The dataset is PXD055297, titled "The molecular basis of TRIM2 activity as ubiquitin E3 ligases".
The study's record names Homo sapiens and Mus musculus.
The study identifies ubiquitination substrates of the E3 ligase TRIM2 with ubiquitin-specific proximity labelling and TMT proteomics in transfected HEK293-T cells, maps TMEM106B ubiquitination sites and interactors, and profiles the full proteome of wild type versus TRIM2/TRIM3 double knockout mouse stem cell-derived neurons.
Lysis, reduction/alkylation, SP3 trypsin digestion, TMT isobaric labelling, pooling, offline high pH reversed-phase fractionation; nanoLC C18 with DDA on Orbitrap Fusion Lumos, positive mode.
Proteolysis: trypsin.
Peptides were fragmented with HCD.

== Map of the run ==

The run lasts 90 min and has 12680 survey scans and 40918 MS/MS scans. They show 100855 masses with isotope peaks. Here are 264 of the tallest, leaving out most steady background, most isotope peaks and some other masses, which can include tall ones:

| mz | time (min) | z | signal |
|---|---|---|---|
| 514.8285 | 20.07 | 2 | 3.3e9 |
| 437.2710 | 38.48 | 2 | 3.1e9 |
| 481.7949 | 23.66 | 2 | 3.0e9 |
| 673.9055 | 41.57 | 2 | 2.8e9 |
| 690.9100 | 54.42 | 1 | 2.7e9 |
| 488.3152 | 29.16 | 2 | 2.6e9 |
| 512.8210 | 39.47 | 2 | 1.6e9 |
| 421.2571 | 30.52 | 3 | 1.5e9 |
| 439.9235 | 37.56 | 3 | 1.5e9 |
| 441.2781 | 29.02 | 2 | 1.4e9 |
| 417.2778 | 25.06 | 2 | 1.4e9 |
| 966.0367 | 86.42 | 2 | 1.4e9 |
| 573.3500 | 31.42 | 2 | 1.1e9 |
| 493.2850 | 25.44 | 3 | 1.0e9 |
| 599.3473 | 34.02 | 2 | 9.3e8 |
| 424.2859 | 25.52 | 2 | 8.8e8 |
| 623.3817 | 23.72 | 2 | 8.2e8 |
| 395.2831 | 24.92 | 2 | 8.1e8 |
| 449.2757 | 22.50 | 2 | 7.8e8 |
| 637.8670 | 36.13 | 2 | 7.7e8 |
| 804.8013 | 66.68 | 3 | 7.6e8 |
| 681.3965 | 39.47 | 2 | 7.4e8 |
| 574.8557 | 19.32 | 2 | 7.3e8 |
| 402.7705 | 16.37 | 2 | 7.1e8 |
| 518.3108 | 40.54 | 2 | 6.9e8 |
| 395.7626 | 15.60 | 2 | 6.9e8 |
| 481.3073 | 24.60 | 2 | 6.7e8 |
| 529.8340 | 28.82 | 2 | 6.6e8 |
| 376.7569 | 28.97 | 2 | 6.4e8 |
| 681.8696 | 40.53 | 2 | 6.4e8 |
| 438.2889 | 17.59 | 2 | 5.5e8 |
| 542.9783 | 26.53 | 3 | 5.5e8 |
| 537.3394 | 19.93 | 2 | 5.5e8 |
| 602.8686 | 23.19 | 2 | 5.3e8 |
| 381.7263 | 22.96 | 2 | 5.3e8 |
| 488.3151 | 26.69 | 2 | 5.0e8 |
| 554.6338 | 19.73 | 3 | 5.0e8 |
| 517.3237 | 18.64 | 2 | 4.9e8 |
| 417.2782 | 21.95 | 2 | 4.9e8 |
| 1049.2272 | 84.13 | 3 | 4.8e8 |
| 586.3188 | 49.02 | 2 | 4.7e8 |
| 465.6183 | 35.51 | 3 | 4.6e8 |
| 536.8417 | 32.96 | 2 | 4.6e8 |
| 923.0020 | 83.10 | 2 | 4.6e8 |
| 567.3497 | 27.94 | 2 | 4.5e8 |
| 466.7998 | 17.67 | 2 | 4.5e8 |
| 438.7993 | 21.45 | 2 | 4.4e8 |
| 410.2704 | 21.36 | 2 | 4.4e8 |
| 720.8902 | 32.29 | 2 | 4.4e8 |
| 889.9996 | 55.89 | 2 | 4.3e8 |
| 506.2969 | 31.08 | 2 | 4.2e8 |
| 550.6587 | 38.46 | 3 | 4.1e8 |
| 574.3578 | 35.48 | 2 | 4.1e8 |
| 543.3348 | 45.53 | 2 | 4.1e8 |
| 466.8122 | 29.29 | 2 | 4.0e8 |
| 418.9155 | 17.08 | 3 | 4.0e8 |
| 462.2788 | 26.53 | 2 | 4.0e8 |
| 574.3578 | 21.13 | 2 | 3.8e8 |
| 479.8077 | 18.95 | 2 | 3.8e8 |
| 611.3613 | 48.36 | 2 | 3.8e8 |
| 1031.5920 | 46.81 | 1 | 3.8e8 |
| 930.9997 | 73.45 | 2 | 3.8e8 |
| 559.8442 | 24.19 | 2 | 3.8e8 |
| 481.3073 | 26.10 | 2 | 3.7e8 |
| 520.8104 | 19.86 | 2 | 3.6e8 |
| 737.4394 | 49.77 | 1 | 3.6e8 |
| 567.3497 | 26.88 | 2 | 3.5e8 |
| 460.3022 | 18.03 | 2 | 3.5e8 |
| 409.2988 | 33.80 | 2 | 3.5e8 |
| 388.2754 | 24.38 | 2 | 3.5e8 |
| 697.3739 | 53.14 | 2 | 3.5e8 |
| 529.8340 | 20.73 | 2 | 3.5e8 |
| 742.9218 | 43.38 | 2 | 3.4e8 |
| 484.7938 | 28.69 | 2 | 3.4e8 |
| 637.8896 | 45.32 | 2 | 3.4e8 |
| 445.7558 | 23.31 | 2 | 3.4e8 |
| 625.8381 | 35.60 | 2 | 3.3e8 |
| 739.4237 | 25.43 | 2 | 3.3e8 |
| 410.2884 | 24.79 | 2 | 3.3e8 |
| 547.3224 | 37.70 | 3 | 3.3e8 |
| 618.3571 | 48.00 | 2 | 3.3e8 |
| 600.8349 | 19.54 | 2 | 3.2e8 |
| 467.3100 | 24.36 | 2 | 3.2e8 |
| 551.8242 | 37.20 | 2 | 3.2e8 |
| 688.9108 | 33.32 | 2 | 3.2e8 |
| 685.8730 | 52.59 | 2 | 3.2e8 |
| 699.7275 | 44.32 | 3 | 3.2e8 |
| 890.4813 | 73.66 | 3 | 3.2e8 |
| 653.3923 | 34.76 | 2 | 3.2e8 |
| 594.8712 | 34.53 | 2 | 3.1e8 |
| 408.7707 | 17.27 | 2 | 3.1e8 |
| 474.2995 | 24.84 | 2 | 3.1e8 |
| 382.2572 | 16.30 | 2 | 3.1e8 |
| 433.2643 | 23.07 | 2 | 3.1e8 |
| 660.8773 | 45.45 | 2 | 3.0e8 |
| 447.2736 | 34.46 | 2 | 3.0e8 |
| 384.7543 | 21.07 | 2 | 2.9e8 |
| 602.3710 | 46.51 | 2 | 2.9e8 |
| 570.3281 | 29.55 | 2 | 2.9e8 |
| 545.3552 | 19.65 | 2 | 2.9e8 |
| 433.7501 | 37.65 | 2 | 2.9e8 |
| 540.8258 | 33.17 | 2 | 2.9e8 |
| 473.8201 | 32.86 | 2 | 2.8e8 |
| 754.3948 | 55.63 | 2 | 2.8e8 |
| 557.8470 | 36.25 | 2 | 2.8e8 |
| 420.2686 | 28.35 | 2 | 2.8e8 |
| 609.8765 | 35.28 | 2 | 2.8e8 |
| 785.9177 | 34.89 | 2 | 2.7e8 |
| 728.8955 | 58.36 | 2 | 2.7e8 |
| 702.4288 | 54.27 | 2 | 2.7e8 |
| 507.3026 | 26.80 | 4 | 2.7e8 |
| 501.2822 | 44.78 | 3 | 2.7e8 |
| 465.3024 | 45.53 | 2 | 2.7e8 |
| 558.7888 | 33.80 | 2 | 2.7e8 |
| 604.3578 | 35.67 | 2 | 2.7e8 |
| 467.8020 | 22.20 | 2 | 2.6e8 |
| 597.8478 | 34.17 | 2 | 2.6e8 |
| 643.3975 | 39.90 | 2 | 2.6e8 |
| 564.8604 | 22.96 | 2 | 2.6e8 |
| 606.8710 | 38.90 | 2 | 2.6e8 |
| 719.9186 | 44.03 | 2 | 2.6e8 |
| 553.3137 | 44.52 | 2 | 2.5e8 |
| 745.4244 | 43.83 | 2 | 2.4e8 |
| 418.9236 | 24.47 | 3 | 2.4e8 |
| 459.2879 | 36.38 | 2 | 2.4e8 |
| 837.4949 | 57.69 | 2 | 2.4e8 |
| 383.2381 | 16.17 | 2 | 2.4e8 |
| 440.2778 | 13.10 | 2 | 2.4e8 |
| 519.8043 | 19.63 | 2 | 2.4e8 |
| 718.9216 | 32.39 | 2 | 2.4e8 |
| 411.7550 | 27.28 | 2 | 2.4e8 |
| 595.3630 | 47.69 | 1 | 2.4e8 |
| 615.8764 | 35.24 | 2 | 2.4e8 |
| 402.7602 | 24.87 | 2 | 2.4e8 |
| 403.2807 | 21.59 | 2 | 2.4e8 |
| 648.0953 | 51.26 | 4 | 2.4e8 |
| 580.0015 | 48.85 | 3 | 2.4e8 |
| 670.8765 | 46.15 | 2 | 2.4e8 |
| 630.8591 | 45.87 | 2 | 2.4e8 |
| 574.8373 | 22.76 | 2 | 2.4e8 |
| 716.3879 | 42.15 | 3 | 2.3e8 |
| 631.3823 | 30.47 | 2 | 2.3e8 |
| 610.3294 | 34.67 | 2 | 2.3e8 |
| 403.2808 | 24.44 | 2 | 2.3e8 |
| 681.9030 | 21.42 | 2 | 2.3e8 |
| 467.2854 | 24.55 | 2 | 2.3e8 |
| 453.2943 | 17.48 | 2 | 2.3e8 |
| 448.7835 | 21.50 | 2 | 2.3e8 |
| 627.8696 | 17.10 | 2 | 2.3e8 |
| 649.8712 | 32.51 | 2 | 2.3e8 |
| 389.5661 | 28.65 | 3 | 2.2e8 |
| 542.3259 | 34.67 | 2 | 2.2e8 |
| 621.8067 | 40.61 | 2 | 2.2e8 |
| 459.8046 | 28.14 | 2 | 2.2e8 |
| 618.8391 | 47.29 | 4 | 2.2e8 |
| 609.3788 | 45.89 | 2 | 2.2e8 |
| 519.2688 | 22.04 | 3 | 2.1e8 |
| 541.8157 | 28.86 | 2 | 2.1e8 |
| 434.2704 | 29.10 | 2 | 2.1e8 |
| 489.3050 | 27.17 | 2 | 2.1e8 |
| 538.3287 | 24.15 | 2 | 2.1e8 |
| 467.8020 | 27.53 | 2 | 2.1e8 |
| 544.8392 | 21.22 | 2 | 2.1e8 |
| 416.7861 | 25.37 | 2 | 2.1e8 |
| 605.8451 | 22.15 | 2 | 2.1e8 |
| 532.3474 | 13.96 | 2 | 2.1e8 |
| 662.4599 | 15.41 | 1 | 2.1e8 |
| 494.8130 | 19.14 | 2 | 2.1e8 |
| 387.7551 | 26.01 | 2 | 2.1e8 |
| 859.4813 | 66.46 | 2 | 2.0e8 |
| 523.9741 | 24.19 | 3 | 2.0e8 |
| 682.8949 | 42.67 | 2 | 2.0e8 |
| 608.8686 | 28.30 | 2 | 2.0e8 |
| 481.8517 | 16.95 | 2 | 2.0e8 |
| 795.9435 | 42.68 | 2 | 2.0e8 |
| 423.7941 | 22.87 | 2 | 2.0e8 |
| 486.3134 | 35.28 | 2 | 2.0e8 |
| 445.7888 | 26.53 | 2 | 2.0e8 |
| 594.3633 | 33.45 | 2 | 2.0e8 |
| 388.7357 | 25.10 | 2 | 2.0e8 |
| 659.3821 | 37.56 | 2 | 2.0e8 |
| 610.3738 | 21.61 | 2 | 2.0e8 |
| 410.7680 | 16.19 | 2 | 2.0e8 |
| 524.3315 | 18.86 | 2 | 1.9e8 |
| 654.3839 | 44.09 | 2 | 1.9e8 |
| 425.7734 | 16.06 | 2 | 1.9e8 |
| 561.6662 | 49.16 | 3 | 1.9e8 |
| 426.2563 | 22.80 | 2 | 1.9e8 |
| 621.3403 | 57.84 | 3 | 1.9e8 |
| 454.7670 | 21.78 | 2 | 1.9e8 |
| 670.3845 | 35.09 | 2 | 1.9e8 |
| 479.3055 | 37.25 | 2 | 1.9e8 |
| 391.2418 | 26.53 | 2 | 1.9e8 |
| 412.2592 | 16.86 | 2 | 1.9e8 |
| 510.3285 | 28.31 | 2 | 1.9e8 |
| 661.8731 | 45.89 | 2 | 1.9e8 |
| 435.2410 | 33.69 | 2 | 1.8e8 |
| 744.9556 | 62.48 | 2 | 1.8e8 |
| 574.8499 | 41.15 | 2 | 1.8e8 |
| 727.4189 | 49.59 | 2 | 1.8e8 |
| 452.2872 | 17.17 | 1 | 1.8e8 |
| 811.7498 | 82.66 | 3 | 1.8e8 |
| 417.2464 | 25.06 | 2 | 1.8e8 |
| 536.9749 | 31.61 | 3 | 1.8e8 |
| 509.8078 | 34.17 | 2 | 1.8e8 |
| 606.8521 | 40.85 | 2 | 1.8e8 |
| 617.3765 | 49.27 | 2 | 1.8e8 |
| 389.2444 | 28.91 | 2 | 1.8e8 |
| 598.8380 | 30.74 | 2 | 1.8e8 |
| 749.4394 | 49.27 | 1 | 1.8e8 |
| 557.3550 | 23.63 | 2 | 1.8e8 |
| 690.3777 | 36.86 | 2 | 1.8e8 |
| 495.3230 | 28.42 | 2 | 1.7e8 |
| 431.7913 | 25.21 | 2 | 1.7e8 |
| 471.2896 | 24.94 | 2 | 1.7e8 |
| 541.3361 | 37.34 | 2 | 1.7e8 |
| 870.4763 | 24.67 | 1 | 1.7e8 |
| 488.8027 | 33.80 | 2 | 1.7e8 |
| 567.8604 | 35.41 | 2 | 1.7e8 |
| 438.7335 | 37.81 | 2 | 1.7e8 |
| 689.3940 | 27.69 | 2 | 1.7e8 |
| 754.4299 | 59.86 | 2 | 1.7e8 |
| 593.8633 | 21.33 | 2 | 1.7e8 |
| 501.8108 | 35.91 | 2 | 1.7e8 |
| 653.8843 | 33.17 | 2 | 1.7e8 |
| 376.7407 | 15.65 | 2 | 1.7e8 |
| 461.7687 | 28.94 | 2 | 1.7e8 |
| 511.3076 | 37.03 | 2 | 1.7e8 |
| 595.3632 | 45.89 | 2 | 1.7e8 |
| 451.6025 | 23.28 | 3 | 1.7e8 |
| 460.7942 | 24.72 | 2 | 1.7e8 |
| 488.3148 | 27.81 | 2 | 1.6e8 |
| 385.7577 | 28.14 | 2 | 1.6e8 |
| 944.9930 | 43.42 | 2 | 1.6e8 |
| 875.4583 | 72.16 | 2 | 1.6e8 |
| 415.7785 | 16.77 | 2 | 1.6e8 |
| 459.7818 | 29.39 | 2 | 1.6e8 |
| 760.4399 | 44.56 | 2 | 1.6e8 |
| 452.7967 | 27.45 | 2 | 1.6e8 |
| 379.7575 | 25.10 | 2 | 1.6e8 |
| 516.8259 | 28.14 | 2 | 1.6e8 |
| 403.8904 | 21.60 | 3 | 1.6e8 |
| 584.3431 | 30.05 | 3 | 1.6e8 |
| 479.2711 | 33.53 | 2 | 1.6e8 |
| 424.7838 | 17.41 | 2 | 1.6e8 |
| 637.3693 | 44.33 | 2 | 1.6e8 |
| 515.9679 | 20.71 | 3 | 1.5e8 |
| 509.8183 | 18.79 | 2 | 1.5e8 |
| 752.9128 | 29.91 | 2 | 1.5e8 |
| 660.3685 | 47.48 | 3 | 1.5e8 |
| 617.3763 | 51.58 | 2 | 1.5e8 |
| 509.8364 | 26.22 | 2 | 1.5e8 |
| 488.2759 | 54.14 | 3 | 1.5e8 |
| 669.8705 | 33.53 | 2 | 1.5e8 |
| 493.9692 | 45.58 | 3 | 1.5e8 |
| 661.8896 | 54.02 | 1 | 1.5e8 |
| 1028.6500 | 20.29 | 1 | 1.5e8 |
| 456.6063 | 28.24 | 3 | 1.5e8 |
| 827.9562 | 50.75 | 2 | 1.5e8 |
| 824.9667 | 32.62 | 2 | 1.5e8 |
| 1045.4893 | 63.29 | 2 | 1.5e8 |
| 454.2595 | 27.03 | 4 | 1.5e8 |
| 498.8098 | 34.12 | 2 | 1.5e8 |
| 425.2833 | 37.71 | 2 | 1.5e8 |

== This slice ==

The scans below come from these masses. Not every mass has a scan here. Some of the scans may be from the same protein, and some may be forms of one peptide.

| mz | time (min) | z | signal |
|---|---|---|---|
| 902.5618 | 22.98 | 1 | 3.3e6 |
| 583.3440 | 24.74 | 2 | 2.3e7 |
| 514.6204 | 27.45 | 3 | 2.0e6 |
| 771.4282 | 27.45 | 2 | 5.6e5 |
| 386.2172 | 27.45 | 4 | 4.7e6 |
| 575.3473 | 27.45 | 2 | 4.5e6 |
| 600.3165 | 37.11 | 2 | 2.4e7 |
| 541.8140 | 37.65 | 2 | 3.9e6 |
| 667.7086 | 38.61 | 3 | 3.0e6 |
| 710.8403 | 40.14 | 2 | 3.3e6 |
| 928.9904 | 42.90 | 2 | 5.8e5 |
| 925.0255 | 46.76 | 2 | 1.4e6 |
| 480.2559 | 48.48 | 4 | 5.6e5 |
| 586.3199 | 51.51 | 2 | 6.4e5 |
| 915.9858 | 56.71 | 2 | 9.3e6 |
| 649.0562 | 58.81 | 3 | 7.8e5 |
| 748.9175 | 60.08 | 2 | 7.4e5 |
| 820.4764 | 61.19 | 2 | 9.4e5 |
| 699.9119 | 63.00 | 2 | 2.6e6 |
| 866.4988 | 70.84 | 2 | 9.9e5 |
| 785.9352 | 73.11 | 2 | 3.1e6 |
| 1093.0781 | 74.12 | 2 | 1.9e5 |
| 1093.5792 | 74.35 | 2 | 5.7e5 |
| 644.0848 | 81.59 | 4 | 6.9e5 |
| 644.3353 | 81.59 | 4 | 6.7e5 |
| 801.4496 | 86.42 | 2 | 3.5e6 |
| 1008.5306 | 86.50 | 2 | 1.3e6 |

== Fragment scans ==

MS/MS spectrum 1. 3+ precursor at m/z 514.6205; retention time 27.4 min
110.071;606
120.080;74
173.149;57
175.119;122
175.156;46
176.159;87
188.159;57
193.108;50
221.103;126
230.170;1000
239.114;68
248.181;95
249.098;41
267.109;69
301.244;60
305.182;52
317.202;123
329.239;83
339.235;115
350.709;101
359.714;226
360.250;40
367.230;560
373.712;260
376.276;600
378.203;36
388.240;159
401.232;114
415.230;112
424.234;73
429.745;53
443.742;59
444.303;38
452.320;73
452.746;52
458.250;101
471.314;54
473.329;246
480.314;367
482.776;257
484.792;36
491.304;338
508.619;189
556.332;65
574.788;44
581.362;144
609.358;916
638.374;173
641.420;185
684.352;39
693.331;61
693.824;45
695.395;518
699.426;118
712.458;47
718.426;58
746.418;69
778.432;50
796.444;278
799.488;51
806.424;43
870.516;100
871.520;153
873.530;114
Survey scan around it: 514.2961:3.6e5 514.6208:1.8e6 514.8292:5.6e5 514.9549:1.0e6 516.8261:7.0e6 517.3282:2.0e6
Proposed sequence: [+229.1629]-HLEHTGFDK[+229.1629]
Certainty: 99%
From: Iron-responsive element-binding protein 2 (Ireb2, Q811J3)
Annotation: 230.17 intact tag | 609.36 b3 | 110.07 imm(H) | 376.28 y1 | 367.23 b1 | 695.40 y4 | 480.31 b2 | 491.30 y2 | 796.44 y5 | 373.71 b4^2 | 508.62 p-18^3 | 638.37 y3 | 581.36 a3 | 221.10 HT-18 internal | 339.24 a1 | 415.23 b5-18^2 | 458.25 y6-18^2 | 120.08 imm(F) | 424.23 b5^2 | 452.32 a2 | 746.42 b4 | 267.11 EH internal | 239.11 HT internal | 443.74 b6-18^2 | 718.43 a4 | 305.18 b3^2 | 452.75 b6^2 | 778.43 y5-18 | 574.79 b8-18^2 | 249.10 EH-18 internal

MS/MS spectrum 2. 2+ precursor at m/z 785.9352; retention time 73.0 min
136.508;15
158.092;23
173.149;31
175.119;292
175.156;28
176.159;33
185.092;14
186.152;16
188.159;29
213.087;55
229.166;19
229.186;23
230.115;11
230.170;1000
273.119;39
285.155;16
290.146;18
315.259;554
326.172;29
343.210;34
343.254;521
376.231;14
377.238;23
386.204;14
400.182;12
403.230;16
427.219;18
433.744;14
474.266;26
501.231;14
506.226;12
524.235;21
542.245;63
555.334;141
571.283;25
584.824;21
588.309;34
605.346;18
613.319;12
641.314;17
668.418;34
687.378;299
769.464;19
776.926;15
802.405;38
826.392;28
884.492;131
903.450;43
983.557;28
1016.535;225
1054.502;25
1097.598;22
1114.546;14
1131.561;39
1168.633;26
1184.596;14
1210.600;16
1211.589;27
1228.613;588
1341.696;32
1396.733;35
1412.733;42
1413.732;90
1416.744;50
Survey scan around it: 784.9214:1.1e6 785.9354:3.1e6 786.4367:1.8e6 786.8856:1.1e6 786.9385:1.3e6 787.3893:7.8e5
Proposed sequence: [+229.1629]-IPDLTDVNAIDR
Certainty: 99%
From: Gamma-aminobutyric acid receptor subunit beta-3 (Gabrb3, P63080) (or a close relative)
Annotation: 230.17 intact tag | 1228.61 y11 | 315.26 a1 | 343.25 b1 | 687.38 y6 | 175.12 y1 | 1016.54 y9 | 555.33 b3 | 884.49 b6 | 542.25 PDLTD internal | 213.09 PD internal | 903.45 y8 | 273.12 y2-17 | 1131.56 y10 | 802.41 y7 | 588.31 y5 | 668.42 b4 | 326.17 PDL internal | 983.56 b7 | 1211.59 y11-17 | 1168.63 b9 | 474.27 y4 | 571.28 y5-17 | 158.09 y1-17 | 1097.60 b8 | 769.46 b5 | 290.15 y2 | 427.22 PDLT internal | 641.31 PDLTDV internal | 1210.60 y11-18 | 403.23 y3 | 285.16 VNA internal | 776.93 p-18^2 | 386.20 y3-17 | 185.09 PD-28 internal | 1114.55 y10-17 | 400.18 DVNA internal

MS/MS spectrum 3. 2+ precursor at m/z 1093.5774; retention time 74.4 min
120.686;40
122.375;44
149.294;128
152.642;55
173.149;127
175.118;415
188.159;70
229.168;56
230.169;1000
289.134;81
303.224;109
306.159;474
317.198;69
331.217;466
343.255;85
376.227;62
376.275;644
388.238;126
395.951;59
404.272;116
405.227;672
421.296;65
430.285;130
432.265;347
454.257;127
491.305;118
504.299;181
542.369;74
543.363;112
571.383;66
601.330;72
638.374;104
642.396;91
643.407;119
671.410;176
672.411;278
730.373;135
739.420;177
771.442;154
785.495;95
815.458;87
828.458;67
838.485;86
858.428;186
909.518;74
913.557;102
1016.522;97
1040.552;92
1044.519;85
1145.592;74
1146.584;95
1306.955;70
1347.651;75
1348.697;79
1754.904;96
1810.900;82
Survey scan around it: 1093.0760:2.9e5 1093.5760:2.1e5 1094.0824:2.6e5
Proposed sequence: [+229.1629]-TTPLEGTSEMAVTFDK[+229.1629] as its M+1 isotope
Certainty: 99%
From: Complement C1q tumor necrosis factor-related protein 4 (C1qtnf4, Q8R066)
Annotation: 230.17 intact tag | 376.28 y1 | 331.22 b1 | 432.27 b2 | 739.42 y4 | 771.44 b5 | 491.31 y2 | 404.27 a2 | 303.22 a1 | 638.37 y3 | 1040.55 y7 | 642.40 b4 | 838.49 y5 | 1347.65 b11 | 909.52 y6 | 1145.59 b9 | 828.46 b6

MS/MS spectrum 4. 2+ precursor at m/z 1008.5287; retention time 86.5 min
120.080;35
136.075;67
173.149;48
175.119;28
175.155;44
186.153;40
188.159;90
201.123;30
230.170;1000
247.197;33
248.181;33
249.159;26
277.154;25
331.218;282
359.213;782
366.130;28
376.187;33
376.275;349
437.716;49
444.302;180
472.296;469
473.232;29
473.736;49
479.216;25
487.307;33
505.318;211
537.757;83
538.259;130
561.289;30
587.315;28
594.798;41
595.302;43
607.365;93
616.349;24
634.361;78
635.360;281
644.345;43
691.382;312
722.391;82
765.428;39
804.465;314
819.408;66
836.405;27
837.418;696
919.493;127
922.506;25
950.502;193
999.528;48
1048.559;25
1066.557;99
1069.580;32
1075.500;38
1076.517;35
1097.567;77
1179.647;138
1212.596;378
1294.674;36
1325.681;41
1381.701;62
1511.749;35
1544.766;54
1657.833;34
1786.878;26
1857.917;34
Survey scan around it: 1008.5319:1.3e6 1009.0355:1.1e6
Proposed sequence: [+229.1629]-ELYSDLFDIGEEK[+229.1629]
Certainty: 99%
From: cAMP and cAMP-inhibited cGMP 3',5'-cyclic phosphodiesterase 10A (Pde10a, Q8CA95)
Annotation: 230.17 intact tag | 359.21 b1 | 837.42 b5 | 472.30 b2 | 1212.60 b8 | 376.28 y1 | 804.47 y5 | 691.38 y4 | 331.22 a1 | 635.36 b3 | 505.32 y2 | 950.50 b6 | 444.30 a2 | 1179.65 y8 | 919.49 y6 | 1066.56 y7 | 607.37 a3 | 722.39 b4 | 634.36 y3 | 1097.57 b7 | 136.08 imm(Y) | 819.41 b5-18 | 1381.70 y10 | 1544.77 y11 | 999.53 p-18^2 | 1325.68 b9 | 1294.67 y9 | 120.08 imm(F) | 1511.75 b11 | 376.19 DLF internal | 487.31 y2-18 | 1069.58 a7 | 366.13 YSD internal | 249.16 LY-28 internal | 479.22 LYSD internal | 922.51 a6 | 1048.56 y7-18 | 277.15 LY internal | 616.35 y3-18

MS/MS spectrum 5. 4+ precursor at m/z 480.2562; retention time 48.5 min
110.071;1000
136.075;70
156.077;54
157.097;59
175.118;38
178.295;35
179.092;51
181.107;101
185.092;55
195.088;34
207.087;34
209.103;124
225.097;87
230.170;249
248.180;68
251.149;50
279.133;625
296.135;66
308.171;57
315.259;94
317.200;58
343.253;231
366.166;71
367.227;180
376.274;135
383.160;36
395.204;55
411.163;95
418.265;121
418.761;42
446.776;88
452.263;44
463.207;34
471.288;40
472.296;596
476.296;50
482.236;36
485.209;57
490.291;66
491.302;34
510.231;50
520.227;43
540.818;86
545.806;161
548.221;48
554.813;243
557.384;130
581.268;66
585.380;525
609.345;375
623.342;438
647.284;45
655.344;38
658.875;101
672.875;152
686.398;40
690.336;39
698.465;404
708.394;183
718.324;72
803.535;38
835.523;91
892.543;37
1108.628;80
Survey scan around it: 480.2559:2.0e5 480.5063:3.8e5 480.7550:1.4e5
Proposed sequence: [+229.1629]-IEILHGSEHVAHSPY
Certainty: 99%
From: Protein O-glucosyltransferase 3 (Poglut3, G5E897)
Annotation: 110.07 imm(H) | 279.13 y2 | 472.30 b2 | 585.38 b3 | 623.34 b9^2 | 698.47 b4 | 230.17 intact tag | 554.81 b8^2 | 343.25 b1 | 708.39 b11^2 | 545.81 b8-18^2 | 672.88 b10^2 | 557.38 a3 | 209.10 AH internal | 418.27 b5^2 | 181.11 AH-28 internal | 411.16 HGSE internal | 315.26 a1 | 835.52 b5 | 446.78 b6^2 | 225.10 HS internal | 1108.63 b8 | 366.17 y3 | 136.08 imm(Y) | 296.14 AHS internal | 490.29 b7^2 | 157.10 SP-28 internal | 485.21 y4-18 | 308.17 LHG internal | 395.20 LHGS internal | 185.09 SP internal | 251.15 LH internal | 892.54 b6 | 207.09 HS-18 internal | 195.09 HG internal

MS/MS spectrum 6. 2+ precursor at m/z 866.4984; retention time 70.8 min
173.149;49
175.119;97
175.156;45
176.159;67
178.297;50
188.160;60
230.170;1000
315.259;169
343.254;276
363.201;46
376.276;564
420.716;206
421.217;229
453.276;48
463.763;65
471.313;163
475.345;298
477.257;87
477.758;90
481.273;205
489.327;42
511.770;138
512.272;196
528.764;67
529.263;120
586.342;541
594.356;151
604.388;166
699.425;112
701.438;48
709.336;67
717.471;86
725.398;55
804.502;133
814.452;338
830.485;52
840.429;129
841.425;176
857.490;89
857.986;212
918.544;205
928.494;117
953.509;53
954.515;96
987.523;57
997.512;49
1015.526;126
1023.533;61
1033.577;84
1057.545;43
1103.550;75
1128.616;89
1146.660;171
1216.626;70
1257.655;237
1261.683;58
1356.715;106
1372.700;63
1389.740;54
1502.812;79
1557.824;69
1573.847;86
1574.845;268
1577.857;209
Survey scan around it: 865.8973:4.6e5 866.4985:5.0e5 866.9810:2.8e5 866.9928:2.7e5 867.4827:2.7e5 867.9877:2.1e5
Proposed sequence: [+229.1629]-LQDLDNSLEVK[+229.1629]
Certainty: 99%
From: Zinc finger homeobox protein 4 (Zfhx4, Q9JJN2)
Annotation: 230.17 intact tag | 376.28 y1 | 586.34 b3 | 814.45 b5 | 475.35 y2 | 343.25 b1 | 1257.66 b9 | 857.99 p-17^2 | 918.54 y6 | 1146.66 y8 | 315.26 a1 | 604.39 y3 | 471.31 b2 | 804.50 y5 | 1015.53 b7 | 928.49 b6 | 699.43 b4 | 1356.72 b10 | 1128.62 b8 | 857.49 p-18^2 | 717.47 y4 | 1033.58 y7 | 1261.68 y9 | 1389.74 y10 | 997.51 b7-18

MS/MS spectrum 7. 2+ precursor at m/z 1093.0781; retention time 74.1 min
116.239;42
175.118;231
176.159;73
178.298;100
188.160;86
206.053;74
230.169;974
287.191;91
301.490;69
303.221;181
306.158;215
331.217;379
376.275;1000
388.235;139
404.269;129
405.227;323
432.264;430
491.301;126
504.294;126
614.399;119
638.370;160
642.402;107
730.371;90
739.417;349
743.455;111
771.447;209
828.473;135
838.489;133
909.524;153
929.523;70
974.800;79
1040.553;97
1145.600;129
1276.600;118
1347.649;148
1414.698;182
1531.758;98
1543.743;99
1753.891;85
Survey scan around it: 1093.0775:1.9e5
Proposed sequence: [+229.1629]-TTPLEGTSEMAVTFDK[+229.1629]
Certainty: 99%
From: Complement C1q tumor necrosis factor-related protein 4 (C1qtnf4, Q8R066)
Annotation: 376.28 y1 | 230.17 intact tag | 432.26 b2 | 331.22 b1 | 739.42 y4 | 771.45 b5 | 1414.70 y11 | 303.22 a1 | 638.37 y3 | 909.52 y6 | 1347.65 b11 | 828.47 b6 | 838.49 y5 | 1145.60 b9 | 404.27 a2 | 491.30 y2 | 642.40 b4 | 1543.74 y12 | 1040.55 y7 | 1753.89 y14 | 929.52 b7

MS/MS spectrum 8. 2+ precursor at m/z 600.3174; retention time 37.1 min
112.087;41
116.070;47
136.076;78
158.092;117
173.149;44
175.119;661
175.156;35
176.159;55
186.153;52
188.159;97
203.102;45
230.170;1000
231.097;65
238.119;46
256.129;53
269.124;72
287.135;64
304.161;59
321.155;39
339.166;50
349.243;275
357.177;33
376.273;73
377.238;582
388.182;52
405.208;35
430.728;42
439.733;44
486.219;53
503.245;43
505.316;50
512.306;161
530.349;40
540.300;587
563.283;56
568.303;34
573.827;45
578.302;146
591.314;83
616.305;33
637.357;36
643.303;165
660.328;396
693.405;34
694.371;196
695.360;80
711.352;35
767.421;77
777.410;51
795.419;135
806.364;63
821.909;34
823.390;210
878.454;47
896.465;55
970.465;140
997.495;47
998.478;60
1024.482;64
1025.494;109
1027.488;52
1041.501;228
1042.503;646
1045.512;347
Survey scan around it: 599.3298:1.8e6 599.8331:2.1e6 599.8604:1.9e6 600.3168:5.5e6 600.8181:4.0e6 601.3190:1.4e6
Proposed sequence: [+229.1629]-FYPGTTER
Certainty: 99%
From: RNA-binding protein Nova-1 (Nova1, Q9JKN6) (or a close relative)
Annotation: 230.17 intact tag | 175.12 y1 | 540.30 b2 | 377.24 b1 | 660.33 y6 | 349.24 a1 | 823.39 y7 | 694.37 b4 | 643.30 y6-17 | 512.31 a2 | 795.42 b5 | 158.09 y1-17 | 591.31 p-18^2 | 136.08 imm(Y) | 767.42 a5 | 231.10 TE internal | 287.14 y2-17 | 806.36 y7-17 | 304.16 y2 | 563.28 y5 | 896.47 b6 | 486.22 PGTTE internal | 256.13 PGT internal | 388.18 y3-17 | 777.41 b5-18 | 878.45 b6-18 | 238.12 PGT-18 internal | 203.10 TT internal | 112.09 imm(R-17) | 637.36 b3 | 405.21 y3 | 357.18 PGTT internal

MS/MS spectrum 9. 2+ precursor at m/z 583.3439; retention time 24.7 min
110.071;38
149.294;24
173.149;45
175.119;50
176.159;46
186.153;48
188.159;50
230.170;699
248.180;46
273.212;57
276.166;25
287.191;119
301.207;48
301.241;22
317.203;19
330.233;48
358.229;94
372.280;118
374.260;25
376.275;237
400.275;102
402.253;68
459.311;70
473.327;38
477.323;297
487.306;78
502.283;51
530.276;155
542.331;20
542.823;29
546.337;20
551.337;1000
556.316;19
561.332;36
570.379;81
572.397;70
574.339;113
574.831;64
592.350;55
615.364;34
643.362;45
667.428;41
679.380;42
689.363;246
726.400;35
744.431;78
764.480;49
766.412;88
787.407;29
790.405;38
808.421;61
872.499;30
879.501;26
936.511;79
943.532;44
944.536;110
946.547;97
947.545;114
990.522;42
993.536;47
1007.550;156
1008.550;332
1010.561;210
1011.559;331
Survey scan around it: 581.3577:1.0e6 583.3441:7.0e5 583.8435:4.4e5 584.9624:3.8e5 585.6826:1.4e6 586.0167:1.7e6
Proposed sequence: [+229.1629]-GLSSDTK[+229.1629]
Certainty: 90%
Annotation: 230.17 intact tag | 477.32 y2 | 689.36 b5 | 376.28 y1 | 287.19 b1 | 372.28 a2 | 574.34 b4 | 400.28 b2 | 766.41 y5 | 487.31 b3 | 459.31 a3 | 574.83 p-17^2 | 592.35 y3 | 679.38 y4 | 790.41 b6 | 879.50 y6

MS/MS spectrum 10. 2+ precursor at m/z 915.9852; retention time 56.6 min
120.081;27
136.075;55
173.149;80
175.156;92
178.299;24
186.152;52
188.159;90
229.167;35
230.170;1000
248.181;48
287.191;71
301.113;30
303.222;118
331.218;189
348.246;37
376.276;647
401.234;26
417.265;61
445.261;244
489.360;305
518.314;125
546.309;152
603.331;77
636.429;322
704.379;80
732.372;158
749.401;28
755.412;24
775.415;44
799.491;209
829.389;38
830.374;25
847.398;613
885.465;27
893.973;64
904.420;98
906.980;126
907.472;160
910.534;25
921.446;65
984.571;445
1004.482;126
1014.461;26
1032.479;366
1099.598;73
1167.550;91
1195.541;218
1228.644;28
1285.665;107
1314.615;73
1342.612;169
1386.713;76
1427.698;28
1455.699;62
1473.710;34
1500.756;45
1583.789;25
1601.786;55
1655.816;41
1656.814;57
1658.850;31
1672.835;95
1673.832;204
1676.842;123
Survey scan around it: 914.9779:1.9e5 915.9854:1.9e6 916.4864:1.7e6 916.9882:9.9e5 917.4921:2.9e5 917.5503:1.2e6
Proposed sequence: [+229.1629]-TNTGEDGQYFLK[+229.1629]
Certainty: 99%
From: RNA-binding protein Nova-1 (Nova1, Q9JKN6)
Annotation: 230.17 intact tag | 376.28 y1 | 847.40 b6 | 984.57 y6 | 1032.48 b8 | 636.43 y3 | 489.36 y2 | 445.26 b2 | 1195.54 b9 | 799.49 y4 | 331.22 b1 | 1342.61 b10 | 907.47 p-17^2 | 732.37 b5 | 546.31 b3 | 1004.48 a8 | 906.98 p-18^2 | 518.31 a3 | 303.22 a1 | 1285.67 y9 | 904.42 b7 | 1167.55 a9 | 704.38 a5 | 603.33 b4 | 1386.71 y10 | 1099.60 y7 | 1314.62 a10 | 1455.70 b11 | 417.27 a2 | 136.08 imm(Y) | 1500.76 y11 | 829.39 b6-18 | 301.11 DGQ internal | 1228.64 y8 | 1427.70 a11 | 120.08 imm(F) | 1014.46 b8-18 | 830.37 b6-17

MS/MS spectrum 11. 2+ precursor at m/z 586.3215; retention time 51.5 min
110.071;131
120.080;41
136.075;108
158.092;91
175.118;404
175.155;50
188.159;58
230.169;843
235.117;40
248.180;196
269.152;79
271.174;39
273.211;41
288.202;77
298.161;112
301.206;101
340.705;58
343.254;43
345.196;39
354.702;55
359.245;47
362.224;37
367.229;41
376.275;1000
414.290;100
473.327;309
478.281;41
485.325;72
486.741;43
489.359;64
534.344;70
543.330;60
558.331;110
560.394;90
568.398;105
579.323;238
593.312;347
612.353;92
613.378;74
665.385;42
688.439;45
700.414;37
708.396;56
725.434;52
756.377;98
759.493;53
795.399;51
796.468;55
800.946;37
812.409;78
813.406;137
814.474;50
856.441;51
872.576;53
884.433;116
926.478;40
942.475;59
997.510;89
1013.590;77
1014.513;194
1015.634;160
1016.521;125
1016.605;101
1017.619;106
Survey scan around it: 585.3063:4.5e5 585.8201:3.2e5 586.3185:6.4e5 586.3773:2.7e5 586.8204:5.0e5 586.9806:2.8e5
Proposed sequence: [+229.1629]-FTDYQLR
Certainty: 99%
From: Zinc finger homeobox protein 4 (Zfhx4, Q9JJN2) (or a close relative)
Annotation: 230.17 intact tag | 175.12 y1 | 593.31 b3 | 579.32 y4 | 884.43 b5 | 136.08 imm(Y) | 756.38 b4 | 158.09 y1-17 | 997.51 b6 | 288.20 y2 | 795.40 y6 | 856.44 a5 | 120.08 imm(F) | 478.28 b2 | 271.17 y2-17

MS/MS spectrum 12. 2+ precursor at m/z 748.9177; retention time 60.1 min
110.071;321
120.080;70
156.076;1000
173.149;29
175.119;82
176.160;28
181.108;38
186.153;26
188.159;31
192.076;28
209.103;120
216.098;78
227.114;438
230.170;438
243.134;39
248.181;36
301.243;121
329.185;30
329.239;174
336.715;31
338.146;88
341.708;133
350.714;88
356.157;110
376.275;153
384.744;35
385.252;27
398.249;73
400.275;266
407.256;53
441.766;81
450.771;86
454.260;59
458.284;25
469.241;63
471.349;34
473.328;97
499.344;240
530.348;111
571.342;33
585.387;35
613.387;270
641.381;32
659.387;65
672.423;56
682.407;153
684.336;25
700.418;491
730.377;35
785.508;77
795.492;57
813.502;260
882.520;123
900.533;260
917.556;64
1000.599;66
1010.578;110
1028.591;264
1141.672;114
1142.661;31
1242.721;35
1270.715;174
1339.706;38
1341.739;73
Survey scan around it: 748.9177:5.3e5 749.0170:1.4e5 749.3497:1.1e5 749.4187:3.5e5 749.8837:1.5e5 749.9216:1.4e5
Proposed sequence: [+229.1629]-VAVNSLSQLEAH
Certainty: 99%
From: Zinc finger protein 385A (Znf385a, Q8VD12) (or a close relative)
Annotation: 156.08 y1 | 700.42 b5 | 227.11 y2 | 230.17 intact tag | 110.07 imm(H) | 613.39 b4 | 400.28 b2 | 1028.59 b8 | 900.53 b7 | 813.50 b6 | 499.34 b3 | 329.24 b1 | 1270.72 b10 | 682.41 b5-18 | 882.52 b7-18 | 301.24 a1 | 209.10 y2-18 | 1141.67 b9 | 1010.58 b8-18 | 356.16 y3 | 338.15 y3-18 | 216.10 SQ internal | 785.51 a6 | 1000.60 a8 | 469.24 y4 | 795.49 b6-18 | 672.42 a5 | 243.13 LE internal | 585.39 a4 | 1242.72 a10 | 471.35 a3 | 684.34 y6

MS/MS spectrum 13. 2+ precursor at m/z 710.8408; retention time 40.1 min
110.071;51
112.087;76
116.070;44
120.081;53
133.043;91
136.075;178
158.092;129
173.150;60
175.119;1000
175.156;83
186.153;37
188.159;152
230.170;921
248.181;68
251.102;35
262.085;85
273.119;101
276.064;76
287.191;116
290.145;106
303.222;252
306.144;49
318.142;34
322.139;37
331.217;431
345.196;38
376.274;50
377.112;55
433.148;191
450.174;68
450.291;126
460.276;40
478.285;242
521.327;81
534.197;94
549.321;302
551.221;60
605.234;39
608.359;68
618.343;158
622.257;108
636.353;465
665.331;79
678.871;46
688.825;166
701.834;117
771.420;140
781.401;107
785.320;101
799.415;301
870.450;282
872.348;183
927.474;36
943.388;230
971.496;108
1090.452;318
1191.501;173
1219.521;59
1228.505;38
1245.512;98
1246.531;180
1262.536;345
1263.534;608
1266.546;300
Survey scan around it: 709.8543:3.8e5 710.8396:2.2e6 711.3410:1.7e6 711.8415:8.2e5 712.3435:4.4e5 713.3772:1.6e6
Proposed sequence: [+229.1629]-TFASYATC[+57.0215]DR
Certainty: 99%
From: NAD(+) hydrolase SARM1 (Sarm1, Q6PDS3)
Annotation: 175.12 y1 | 230.17 intact tag | 636.35 b4 | 331.22 b1 | 1090.45 y9 | 549.32 b3 | 799.42 b5 | 870.45 b6 | 303.22 a1 | 478.29 b2 | 943.39 y8 | 433.15 y3-17 | 872.35 y7 | 136.08 imm(Y) | 618.34 b4-18 | 771.42 a5 | 158.09 y1-17 | 450.29 a2 | 701.83 p-18^2 | 971.50 b7 | 622.26 y5 | 781.40 b5-18 | 290.15 y2 | 273.12 y2-17 | 785.32 y6 | 534.20 y4-17 | 133.04 imm(C(cam)) | 262.09 TC[+57.0215] internal | 521.33 a3 | 276.06 C[+57.0215]D internal | 112.09 imm(R-17) | 450.17 y3 | 608.36 a4 | 551.22 y4 | 377.11 TC[+57.0215]D internal | 120.08 imm(F) | 306.14 FAS internal | 460.28 b2-18 | 605.23 y5-17 | 322.14 ASY internal | 251.10 SY internal

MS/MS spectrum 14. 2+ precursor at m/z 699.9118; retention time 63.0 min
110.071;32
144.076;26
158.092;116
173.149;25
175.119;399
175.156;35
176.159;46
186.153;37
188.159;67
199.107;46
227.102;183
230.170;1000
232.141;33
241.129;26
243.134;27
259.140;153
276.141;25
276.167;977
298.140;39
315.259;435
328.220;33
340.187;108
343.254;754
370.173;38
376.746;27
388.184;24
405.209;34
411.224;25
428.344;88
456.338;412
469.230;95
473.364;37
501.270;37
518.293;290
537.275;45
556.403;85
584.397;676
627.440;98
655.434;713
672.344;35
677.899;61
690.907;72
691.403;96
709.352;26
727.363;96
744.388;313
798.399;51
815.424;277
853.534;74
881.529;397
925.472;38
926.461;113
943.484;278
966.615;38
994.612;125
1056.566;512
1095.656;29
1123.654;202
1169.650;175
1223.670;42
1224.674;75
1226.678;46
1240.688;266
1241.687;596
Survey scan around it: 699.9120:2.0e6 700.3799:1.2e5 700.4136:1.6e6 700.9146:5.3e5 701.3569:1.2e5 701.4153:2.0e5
Proposed sequence: [+229.1629]-LLQAPELETR
Certainty: 99%
From: NAD(+) hydrolase SARM1 (Sarm1, Q6PDS3)
Annotation: 230.17 intact tag | 276.17 y2 | 343.25 b1 | 655.43 b4 | 584.40 b3 | 1056.57 y9 | 315.26 a1 | 456.34 b2 | 175.12 y1 | 881.53 b6 | 744.39 y6 | 518.29 y4 | 943.48 y8 | 815.42 y7 | 1123.65 b8 | 227.10 PE internal | 259.14 y2-17 | 994.61 b7 | 158.09 y1-17 | 926.46 y8-17 | 340.19 PEL internal | 627.44 a4 | 691.40 p-17^2 | 727.36 y6-17 | 469.23 PELE internal | 428.34 a2 | 556.40 a3 | 853.53 a6 | 690.91 p-18^2 | 798.40 y7-17 | 199.11 PE-28 internal | 298.14 APE internal | 925.47 y8-18 | 966.62 a7 | 501.27 y4-17 | 405.21 y3 | 1095.66 a8 | 243.13 EL internal | 411.22 APEL internal | 388.18 y3-17

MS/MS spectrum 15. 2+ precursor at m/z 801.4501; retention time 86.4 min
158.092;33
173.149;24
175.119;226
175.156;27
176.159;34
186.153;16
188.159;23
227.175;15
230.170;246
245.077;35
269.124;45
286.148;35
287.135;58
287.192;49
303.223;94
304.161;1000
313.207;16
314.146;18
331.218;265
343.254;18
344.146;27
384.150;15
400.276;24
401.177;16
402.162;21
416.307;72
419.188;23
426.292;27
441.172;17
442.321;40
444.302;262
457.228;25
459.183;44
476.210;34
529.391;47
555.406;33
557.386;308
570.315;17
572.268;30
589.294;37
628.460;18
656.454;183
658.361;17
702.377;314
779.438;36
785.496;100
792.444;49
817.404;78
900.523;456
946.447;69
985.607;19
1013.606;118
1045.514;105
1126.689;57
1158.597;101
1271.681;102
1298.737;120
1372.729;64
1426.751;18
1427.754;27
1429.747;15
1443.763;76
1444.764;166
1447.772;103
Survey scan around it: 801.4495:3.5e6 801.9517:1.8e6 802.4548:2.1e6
Proposed sequence: [+229.1629]-TLLVEDILGDER
Certainty: 99%
From: cAMP and cAMP-inhibited cGMP 3',5'-cyclic phosphodiesterase 10A (Pde10a, Q8CA95)
Annotation: 304.16 y2 | 900.52 b6 | 702.38 y6 | 557.39 b3 | 331.22 b1 | 444.30 b2 | 230.17 intact tag | 175.12 y1 | 656.45 b4 | 1298.74 b10 | 1013.61 b7 | 1045.51 y9 | 1271.68 y11 | 1158.60 y10 | 785.50 b5 | 303.22 a1 | 817.40 y7 | 416.31 a2 | 946.45 y8 | 287.14 y2-17 | 1126.69 b8 | 792.44 p-18^2 | 529.39 a3 | 459.18 y4-17 | 589.29 y5 | 245.08 ED internal | 286.15 y2-18 | 476.21 y4 | 158.09 y1-17 | 572.27 y5-17 | 344.15 VED internal | 426.29 b2-18 | 457.23 LVED internal | 419.19 y3 | 402.16 y3-17 | 985.61 a7 | 628.46 a4 | 401.18 y3-18 | 227.18 LL internal

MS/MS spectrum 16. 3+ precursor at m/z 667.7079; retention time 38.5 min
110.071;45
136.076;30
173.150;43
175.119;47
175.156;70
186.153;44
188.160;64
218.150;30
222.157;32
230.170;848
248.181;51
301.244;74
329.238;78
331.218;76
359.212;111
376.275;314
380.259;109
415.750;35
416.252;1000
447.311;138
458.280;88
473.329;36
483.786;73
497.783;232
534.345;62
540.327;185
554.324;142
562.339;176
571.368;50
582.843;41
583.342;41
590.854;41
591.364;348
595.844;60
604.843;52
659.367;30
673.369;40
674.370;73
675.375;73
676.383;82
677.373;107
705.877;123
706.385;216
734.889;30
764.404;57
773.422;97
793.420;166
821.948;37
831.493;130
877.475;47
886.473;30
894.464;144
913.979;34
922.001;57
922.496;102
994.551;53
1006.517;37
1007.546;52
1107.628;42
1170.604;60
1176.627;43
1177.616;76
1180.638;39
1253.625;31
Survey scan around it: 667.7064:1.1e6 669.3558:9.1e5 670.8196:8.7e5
Proposed sequence: [+229.1629]-EK[+229.1629]DYLTSDGSAK[+229.1629]
Certainty: 99%
From: Zinc finger homeobox protein 4 (Zfhx4, Q9JJN2)
Annotation: 416.25 b3^2 | 230.17 intact tag | 591.36 y4 | 376.28 y1 | 497.78 b4^2 | 706.39 y5 | 793.42 y6 | 894.46 y7 | 554.32 b5^2 | 447.31 y2 | 831.49 b3 | 705.88 b8^2 | 359.21 b1 | 331.22 a1 | 534.35 y3 | 1170.60 y9 | 595.84 b6-18^2 | 994.55 b4 | 604.84 b6^2 | 1007.55 y8 | 1107.63 b5 | 821.95 y11^2 | 136.08 imm(Y)

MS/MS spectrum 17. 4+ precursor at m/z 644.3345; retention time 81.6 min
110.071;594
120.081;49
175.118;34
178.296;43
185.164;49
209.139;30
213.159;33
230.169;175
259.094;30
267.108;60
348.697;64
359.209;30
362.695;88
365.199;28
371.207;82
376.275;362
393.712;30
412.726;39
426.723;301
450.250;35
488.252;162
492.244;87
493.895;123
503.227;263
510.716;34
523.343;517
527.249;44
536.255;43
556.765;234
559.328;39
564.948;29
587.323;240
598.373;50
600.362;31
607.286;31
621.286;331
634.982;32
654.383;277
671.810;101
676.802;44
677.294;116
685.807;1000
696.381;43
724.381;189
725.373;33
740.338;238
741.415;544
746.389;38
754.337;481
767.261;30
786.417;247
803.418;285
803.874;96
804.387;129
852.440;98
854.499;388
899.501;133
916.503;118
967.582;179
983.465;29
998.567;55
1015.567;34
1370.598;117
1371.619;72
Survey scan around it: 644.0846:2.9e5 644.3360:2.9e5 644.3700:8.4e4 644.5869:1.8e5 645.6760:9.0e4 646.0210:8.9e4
Proposed sequence: [+229.1629]-EEVHQMEEEHVILSMFK[+229.1629] as its M+1 isotope
Certainty: 99%
From: Iron-responsive element-binding protein 2 (Ireb2, Q811J3)
Annotation: 685.81 b9^2 | 110.07 imm(H) | 741.42 y4 | 523.34 y2 | 754.34 b10^2 | 854.50 y5 | 376.28 y1 | 621.29 b8^2 | 426.72 b5^2 | 654.38 y3 | 503.23 b10^3 | 587.32 b3 | 556.77 b7^2 | 724.38 b4 | 967.58 y6 | 230.17 intact tag | 488.25 b2 | 1370.60 b9 | 677.29 b9-17^2 | 852.44 b5 | 803.87 b11^2 | 362.70 b4^2 | 492.24 b6^2 | 371.21 y4^2 | 267.11 EH internal | 185.16 VI-28 internal | 120.08 imm(F) | 676.80 b9-18^2 | 559.33 a3 | 213.16 VI internal | 259.09 EE internal | 359.21 b1

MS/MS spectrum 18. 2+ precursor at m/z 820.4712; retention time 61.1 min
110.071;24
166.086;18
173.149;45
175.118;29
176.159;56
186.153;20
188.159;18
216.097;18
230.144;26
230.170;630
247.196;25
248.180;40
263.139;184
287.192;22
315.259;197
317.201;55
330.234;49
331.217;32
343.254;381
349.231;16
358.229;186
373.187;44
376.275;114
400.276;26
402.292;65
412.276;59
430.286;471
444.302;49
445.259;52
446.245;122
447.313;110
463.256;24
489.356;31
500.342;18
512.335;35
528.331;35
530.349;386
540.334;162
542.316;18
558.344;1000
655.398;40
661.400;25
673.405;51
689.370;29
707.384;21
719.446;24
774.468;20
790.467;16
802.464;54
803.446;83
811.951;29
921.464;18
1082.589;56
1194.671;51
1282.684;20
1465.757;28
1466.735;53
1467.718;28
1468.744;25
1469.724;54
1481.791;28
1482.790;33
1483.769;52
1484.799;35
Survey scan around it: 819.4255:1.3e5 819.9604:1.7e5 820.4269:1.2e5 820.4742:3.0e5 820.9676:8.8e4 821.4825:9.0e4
Proposed sequence: unidentified

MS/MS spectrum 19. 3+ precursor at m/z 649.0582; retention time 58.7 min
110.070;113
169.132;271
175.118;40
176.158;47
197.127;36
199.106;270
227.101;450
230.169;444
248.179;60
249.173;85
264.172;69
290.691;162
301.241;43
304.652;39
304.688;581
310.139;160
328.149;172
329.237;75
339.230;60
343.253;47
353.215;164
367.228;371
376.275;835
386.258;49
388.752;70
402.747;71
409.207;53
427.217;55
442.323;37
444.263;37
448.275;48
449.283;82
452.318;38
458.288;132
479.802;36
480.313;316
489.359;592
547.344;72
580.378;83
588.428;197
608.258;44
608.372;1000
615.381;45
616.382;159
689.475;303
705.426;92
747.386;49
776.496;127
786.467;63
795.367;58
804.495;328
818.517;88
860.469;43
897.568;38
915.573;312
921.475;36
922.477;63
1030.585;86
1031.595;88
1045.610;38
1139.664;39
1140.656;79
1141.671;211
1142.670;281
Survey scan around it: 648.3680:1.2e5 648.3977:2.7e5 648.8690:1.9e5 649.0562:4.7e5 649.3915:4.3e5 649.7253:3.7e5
Proposed sequence: [+229.1629]-HLQPVPEPETVLK[+229.1629]
Certainty: 99%
From: Iron-responsive element-binding protein 2 (Ireb2, Q811J3)
Annotation: 608.37 b3 | 376.28 y1 | 489.36 y2 | 304.69 b3^2 | 227.10 PE internal | 230.17 intact tag | 367.23 b1 | 804.50 b5 | 480.31 b2 | 915.57 y6 | 689.48 y4 | 1142.67 y8 13C | 169.13 PV-28 internal | 199.11 PE-28 internal | 1141.67 y8 | 588.43 y3 | 328.15 PET internal | 353.22 b4^2 | 310.14 PET-18 internal | 458.29 y6^2 | 776.50 a5 | 110.07 imm(H) | 705.43 b4 | 1031.60 b7 13C | 818.52 y5 | 1030.59 b7 | 580.38 a3 | 449.28 y6-18^2 | 402.75 b5^2 | 339.23 a1 | 427.22 PETV internal | 452.32 a2 | 897.57 y6-18 | 197.13 PV internal

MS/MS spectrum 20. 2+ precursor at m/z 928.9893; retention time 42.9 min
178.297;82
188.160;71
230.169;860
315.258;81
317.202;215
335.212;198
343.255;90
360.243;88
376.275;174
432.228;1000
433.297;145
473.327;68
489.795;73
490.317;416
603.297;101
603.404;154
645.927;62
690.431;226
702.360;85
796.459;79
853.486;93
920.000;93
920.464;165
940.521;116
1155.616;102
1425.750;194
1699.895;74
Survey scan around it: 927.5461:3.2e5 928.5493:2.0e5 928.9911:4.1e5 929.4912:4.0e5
Proposed sequence: [+229.1629]-SN[+0.9840]GNVTNSYSIGGK[+229.1629]
Certainty: 99%
From: Zinc finger homeobox protein 4 (Zfhx4, Q9JJN2)
Annotation: 432.23 b2 | 230.17 intact tag | 490.32 y3 | 690.43 y5 | 317.20 b1 | 1425.75 y12 | 376.28 y1 | 603.40 y4 | 433.30 y2 | 940.52 y7 | 1155.62 y9 | 603.30 b4 | 853.49 y6 | 702.36 b5

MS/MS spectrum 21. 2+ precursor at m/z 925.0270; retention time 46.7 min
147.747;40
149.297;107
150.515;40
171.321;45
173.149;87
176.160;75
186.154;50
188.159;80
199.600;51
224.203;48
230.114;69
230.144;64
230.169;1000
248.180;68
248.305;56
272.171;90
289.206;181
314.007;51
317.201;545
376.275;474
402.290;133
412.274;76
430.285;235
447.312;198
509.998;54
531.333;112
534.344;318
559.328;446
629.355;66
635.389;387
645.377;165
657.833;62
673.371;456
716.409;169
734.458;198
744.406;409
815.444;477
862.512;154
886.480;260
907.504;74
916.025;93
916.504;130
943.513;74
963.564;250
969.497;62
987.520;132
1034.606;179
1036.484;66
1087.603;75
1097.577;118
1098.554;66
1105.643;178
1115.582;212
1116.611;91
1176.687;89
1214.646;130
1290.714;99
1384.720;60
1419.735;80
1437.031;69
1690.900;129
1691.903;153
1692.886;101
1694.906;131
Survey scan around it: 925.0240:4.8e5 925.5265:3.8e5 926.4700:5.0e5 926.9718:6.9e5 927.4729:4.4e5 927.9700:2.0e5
Proposed sequence: [+229.1629]-SIENAAATQVTSAK[+229.1629]
Certainty: 99%
From: Zinc finger homeobox protein 4 (Zfhx4, Q9JJN2)
Annotation: 230.17 intact tag | 317.20 b1 | 815.44 b6 | 376.28 y1 | 673.37 b4 | 559.33 b3 | 744.41 b5 | 635.39 y4 | 534.34 y3 | 886.48 b7 | 963.56 y7 | 430.29 b2 | 1115.58 b9 | 447.31 y2 | 734.46 y5 | 289.21 a1 | 1034.61 y8 | 1105.64 y9 | 716.41 a5 | 645.38 a4 | 862.51 y6 | 402.29 a2 | 987.52 b8 | 916.50 p-17^2 | 1214.65 b10 | 1097.58 b9-18 | 531.33 a3 | 1290.71 y11 | 916.03 p-18^2 | 1176.69 y10 | 412.27 b2-18 | 230.11 TQ internal | 1098.55 b9-17 | 1384.72 b12-18

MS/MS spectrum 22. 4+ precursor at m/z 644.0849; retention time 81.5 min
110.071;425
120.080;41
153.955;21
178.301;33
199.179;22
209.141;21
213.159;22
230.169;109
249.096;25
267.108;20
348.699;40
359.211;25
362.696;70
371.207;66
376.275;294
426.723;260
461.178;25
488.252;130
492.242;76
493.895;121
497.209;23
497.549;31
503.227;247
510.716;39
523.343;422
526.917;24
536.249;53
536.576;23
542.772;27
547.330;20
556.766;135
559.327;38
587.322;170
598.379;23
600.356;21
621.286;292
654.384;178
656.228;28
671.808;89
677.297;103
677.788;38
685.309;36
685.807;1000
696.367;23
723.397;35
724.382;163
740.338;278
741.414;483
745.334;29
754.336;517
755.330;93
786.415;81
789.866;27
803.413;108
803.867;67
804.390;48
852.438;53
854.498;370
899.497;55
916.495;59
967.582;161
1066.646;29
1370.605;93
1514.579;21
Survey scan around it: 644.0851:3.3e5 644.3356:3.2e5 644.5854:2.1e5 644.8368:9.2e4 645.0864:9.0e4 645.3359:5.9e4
Proposed sequence: [+229.1629]-EEVHQMEEEHVILSMFK[+229.1629]
Certainty: 99%
From: Iron-responsive element-binding protein 2 (Ireb2, Q811J3)
Annotation: 685.81 b9^2 | 754.34 b10^2 | 741.41 y4 | 110.07 imm(H) | 523.34 y2 | 854.50 y5 | 376.28 y1 | 621.29 b8^2 | 426.72 b5^2 | 503.23 b10^3 | 654.38 y3 | 587.32 b3 | 724.38 b4 | 967.58 y6 | 556.77 b7^2 | 488.25 b2 | 230.17 intact tag | 677.30 b9-17^2 | 1370.61 b9 | 492.24 b6^2 | 362.70 b4^2 | 803.87 b11^2 | 371.21 y4^2 | 852.44 b5 | 536.25 b11^3 | 120.08 imm(F) | 559.33 a3 | 723.40 y4-18 | 1066.65 y7 | 745.33 b10-18^2 | 359.21 b1 | 249.10 EH-18 internal | 213.16 VI internal | 267.11 EH internal

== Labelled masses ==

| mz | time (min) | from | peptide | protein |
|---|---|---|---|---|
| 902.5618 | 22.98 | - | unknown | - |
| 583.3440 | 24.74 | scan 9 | [+229.1629]-GLSSDTK[+229.1629] | - |
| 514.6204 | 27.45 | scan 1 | [+229.1629]-HLEHTGFDK[+229.1629] | Ireb2 |
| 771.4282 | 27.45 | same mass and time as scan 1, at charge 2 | [+229.1629]-HLEHTGFDK[+229.1629] | Ireb2 |
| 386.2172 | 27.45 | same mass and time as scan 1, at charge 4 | [+229.1629]-HLEHTGFDK[+229.1629] | Ireb2 |
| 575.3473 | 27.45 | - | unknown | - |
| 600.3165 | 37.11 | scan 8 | [+229.1629]-FYPGTTER | Nova1 (or a close relative) |
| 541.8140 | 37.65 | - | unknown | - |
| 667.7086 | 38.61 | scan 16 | [+229.1629]-EK[+229.1629]DYLTSDGSAK[+229.1629] | Zfhx4 |
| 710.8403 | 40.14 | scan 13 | [+229.1629]-TFASYATC[+57.0215]DR | Sarm1 |
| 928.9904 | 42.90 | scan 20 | [+229.1629]-SN[+0.9840]GNVTNSYSIGGK[+229.1629] | Zfhx4 |
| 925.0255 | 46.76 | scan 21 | [+229.1629]-SIENAAATQVTSAK[+229.1629] | Zfhx4 |
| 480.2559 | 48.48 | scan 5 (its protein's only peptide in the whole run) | [+229.1629]-IEILHGSEHVAHSPY | Poglut3 (rests on one peptide) |
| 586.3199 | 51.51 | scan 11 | [+229.1629]-FTDYQLR | Zfhx4 (or a close relative) |
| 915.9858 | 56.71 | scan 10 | [+229.1629]-TNTGEDGQYFLK[+229.1629] | Nova1 |
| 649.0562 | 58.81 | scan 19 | [+229.1629]-HLQPVPEPETVLK[+229.1629] | Ireb2 |
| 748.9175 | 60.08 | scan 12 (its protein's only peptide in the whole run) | [+229.1629]-VAVNSLSQLEAH | Znf385a (or a close relative) (rests on one peptide) |
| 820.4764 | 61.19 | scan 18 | unknown | - |
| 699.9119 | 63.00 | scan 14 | [+229.1629]-LLQAPELETR | Sarm1 |
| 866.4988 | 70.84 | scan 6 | [+229.1629]-LQDLDNSLEVK[+229.1629] | Zfhx4 |
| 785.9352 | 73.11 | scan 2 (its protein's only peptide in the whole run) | [+229.1629]-IPDLTDVNAIDR | Gabrb3 (or a close relative) (rests on one peptide) |
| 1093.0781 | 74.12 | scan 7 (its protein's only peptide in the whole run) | [+229.1629]-TTPLEGTSEMAVTFDK[+229.1629] | C1qtnf4 (rests on one peptide) |
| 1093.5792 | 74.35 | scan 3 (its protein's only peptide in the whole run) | [+229.1629]-TTPLEGTSEMAVTFDK[+229.1629] as its M+1 isotope | C1qtnf4 (rests on one peptide) |
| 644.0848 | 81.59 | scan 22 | [+229.1629]-EEVHQMEEEHVILSMFK[+229.1629] | Ireb2 |
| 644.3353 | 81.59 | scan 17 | [+229.1629]-EEVHQMEEEHVILSMFK[+229.1629] as its M+1 isotope | Ireb2 |
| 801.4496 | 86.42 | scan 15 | [+229.1629]-TLLVEDILGDER | Pde10a |
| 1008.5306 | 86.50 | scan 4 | [+229.1629]-ELYSDLFDIGEEK[+229.1629] | Pde10a |

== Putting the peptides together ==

- Scans 1, 17, 19 and 22: 3 peptides of Iron-responsive element-binding protein 2 (Ireb2, Q811J3). These scans cover residues 205-217, 395-403 and 669-685 of its 963 residues.
- Scans 4 and 15: 2 peptides of cAMP and cAMP-inhibited cGMP 3',5'-cyclic phosphodiesterase 10A (Pde10a, Q8CA95). These scans cover residues 165-176 and 302-314 of its 790 residues.
- Scans 6, 11, 16, 20 and 21: 5 peptides of Zinc finger homeobox protein 4 (Zfhx4, Q9JJN2). These scans cover residues 65-78, 236-247, 544-557, 2173-2179 and 3519-3529 of its 3550 residues. 1 of the peptides could also come from a close relative.
- Scans 8 and 10: 2 peptides of RNA-binding protein Nova-1 (Nova1, Q9JKN6). These scans cover residues 42-53 and 91-98 of its 507 residues. 1 of the peptides could also come from a close relative.
- Scans 13 and 14: 2 peptides of NAD(+) hydrolase SARM1 (Sarm1, Q6PDS3). These scans cover residues 132-141 and 475-484 of its 724 residues.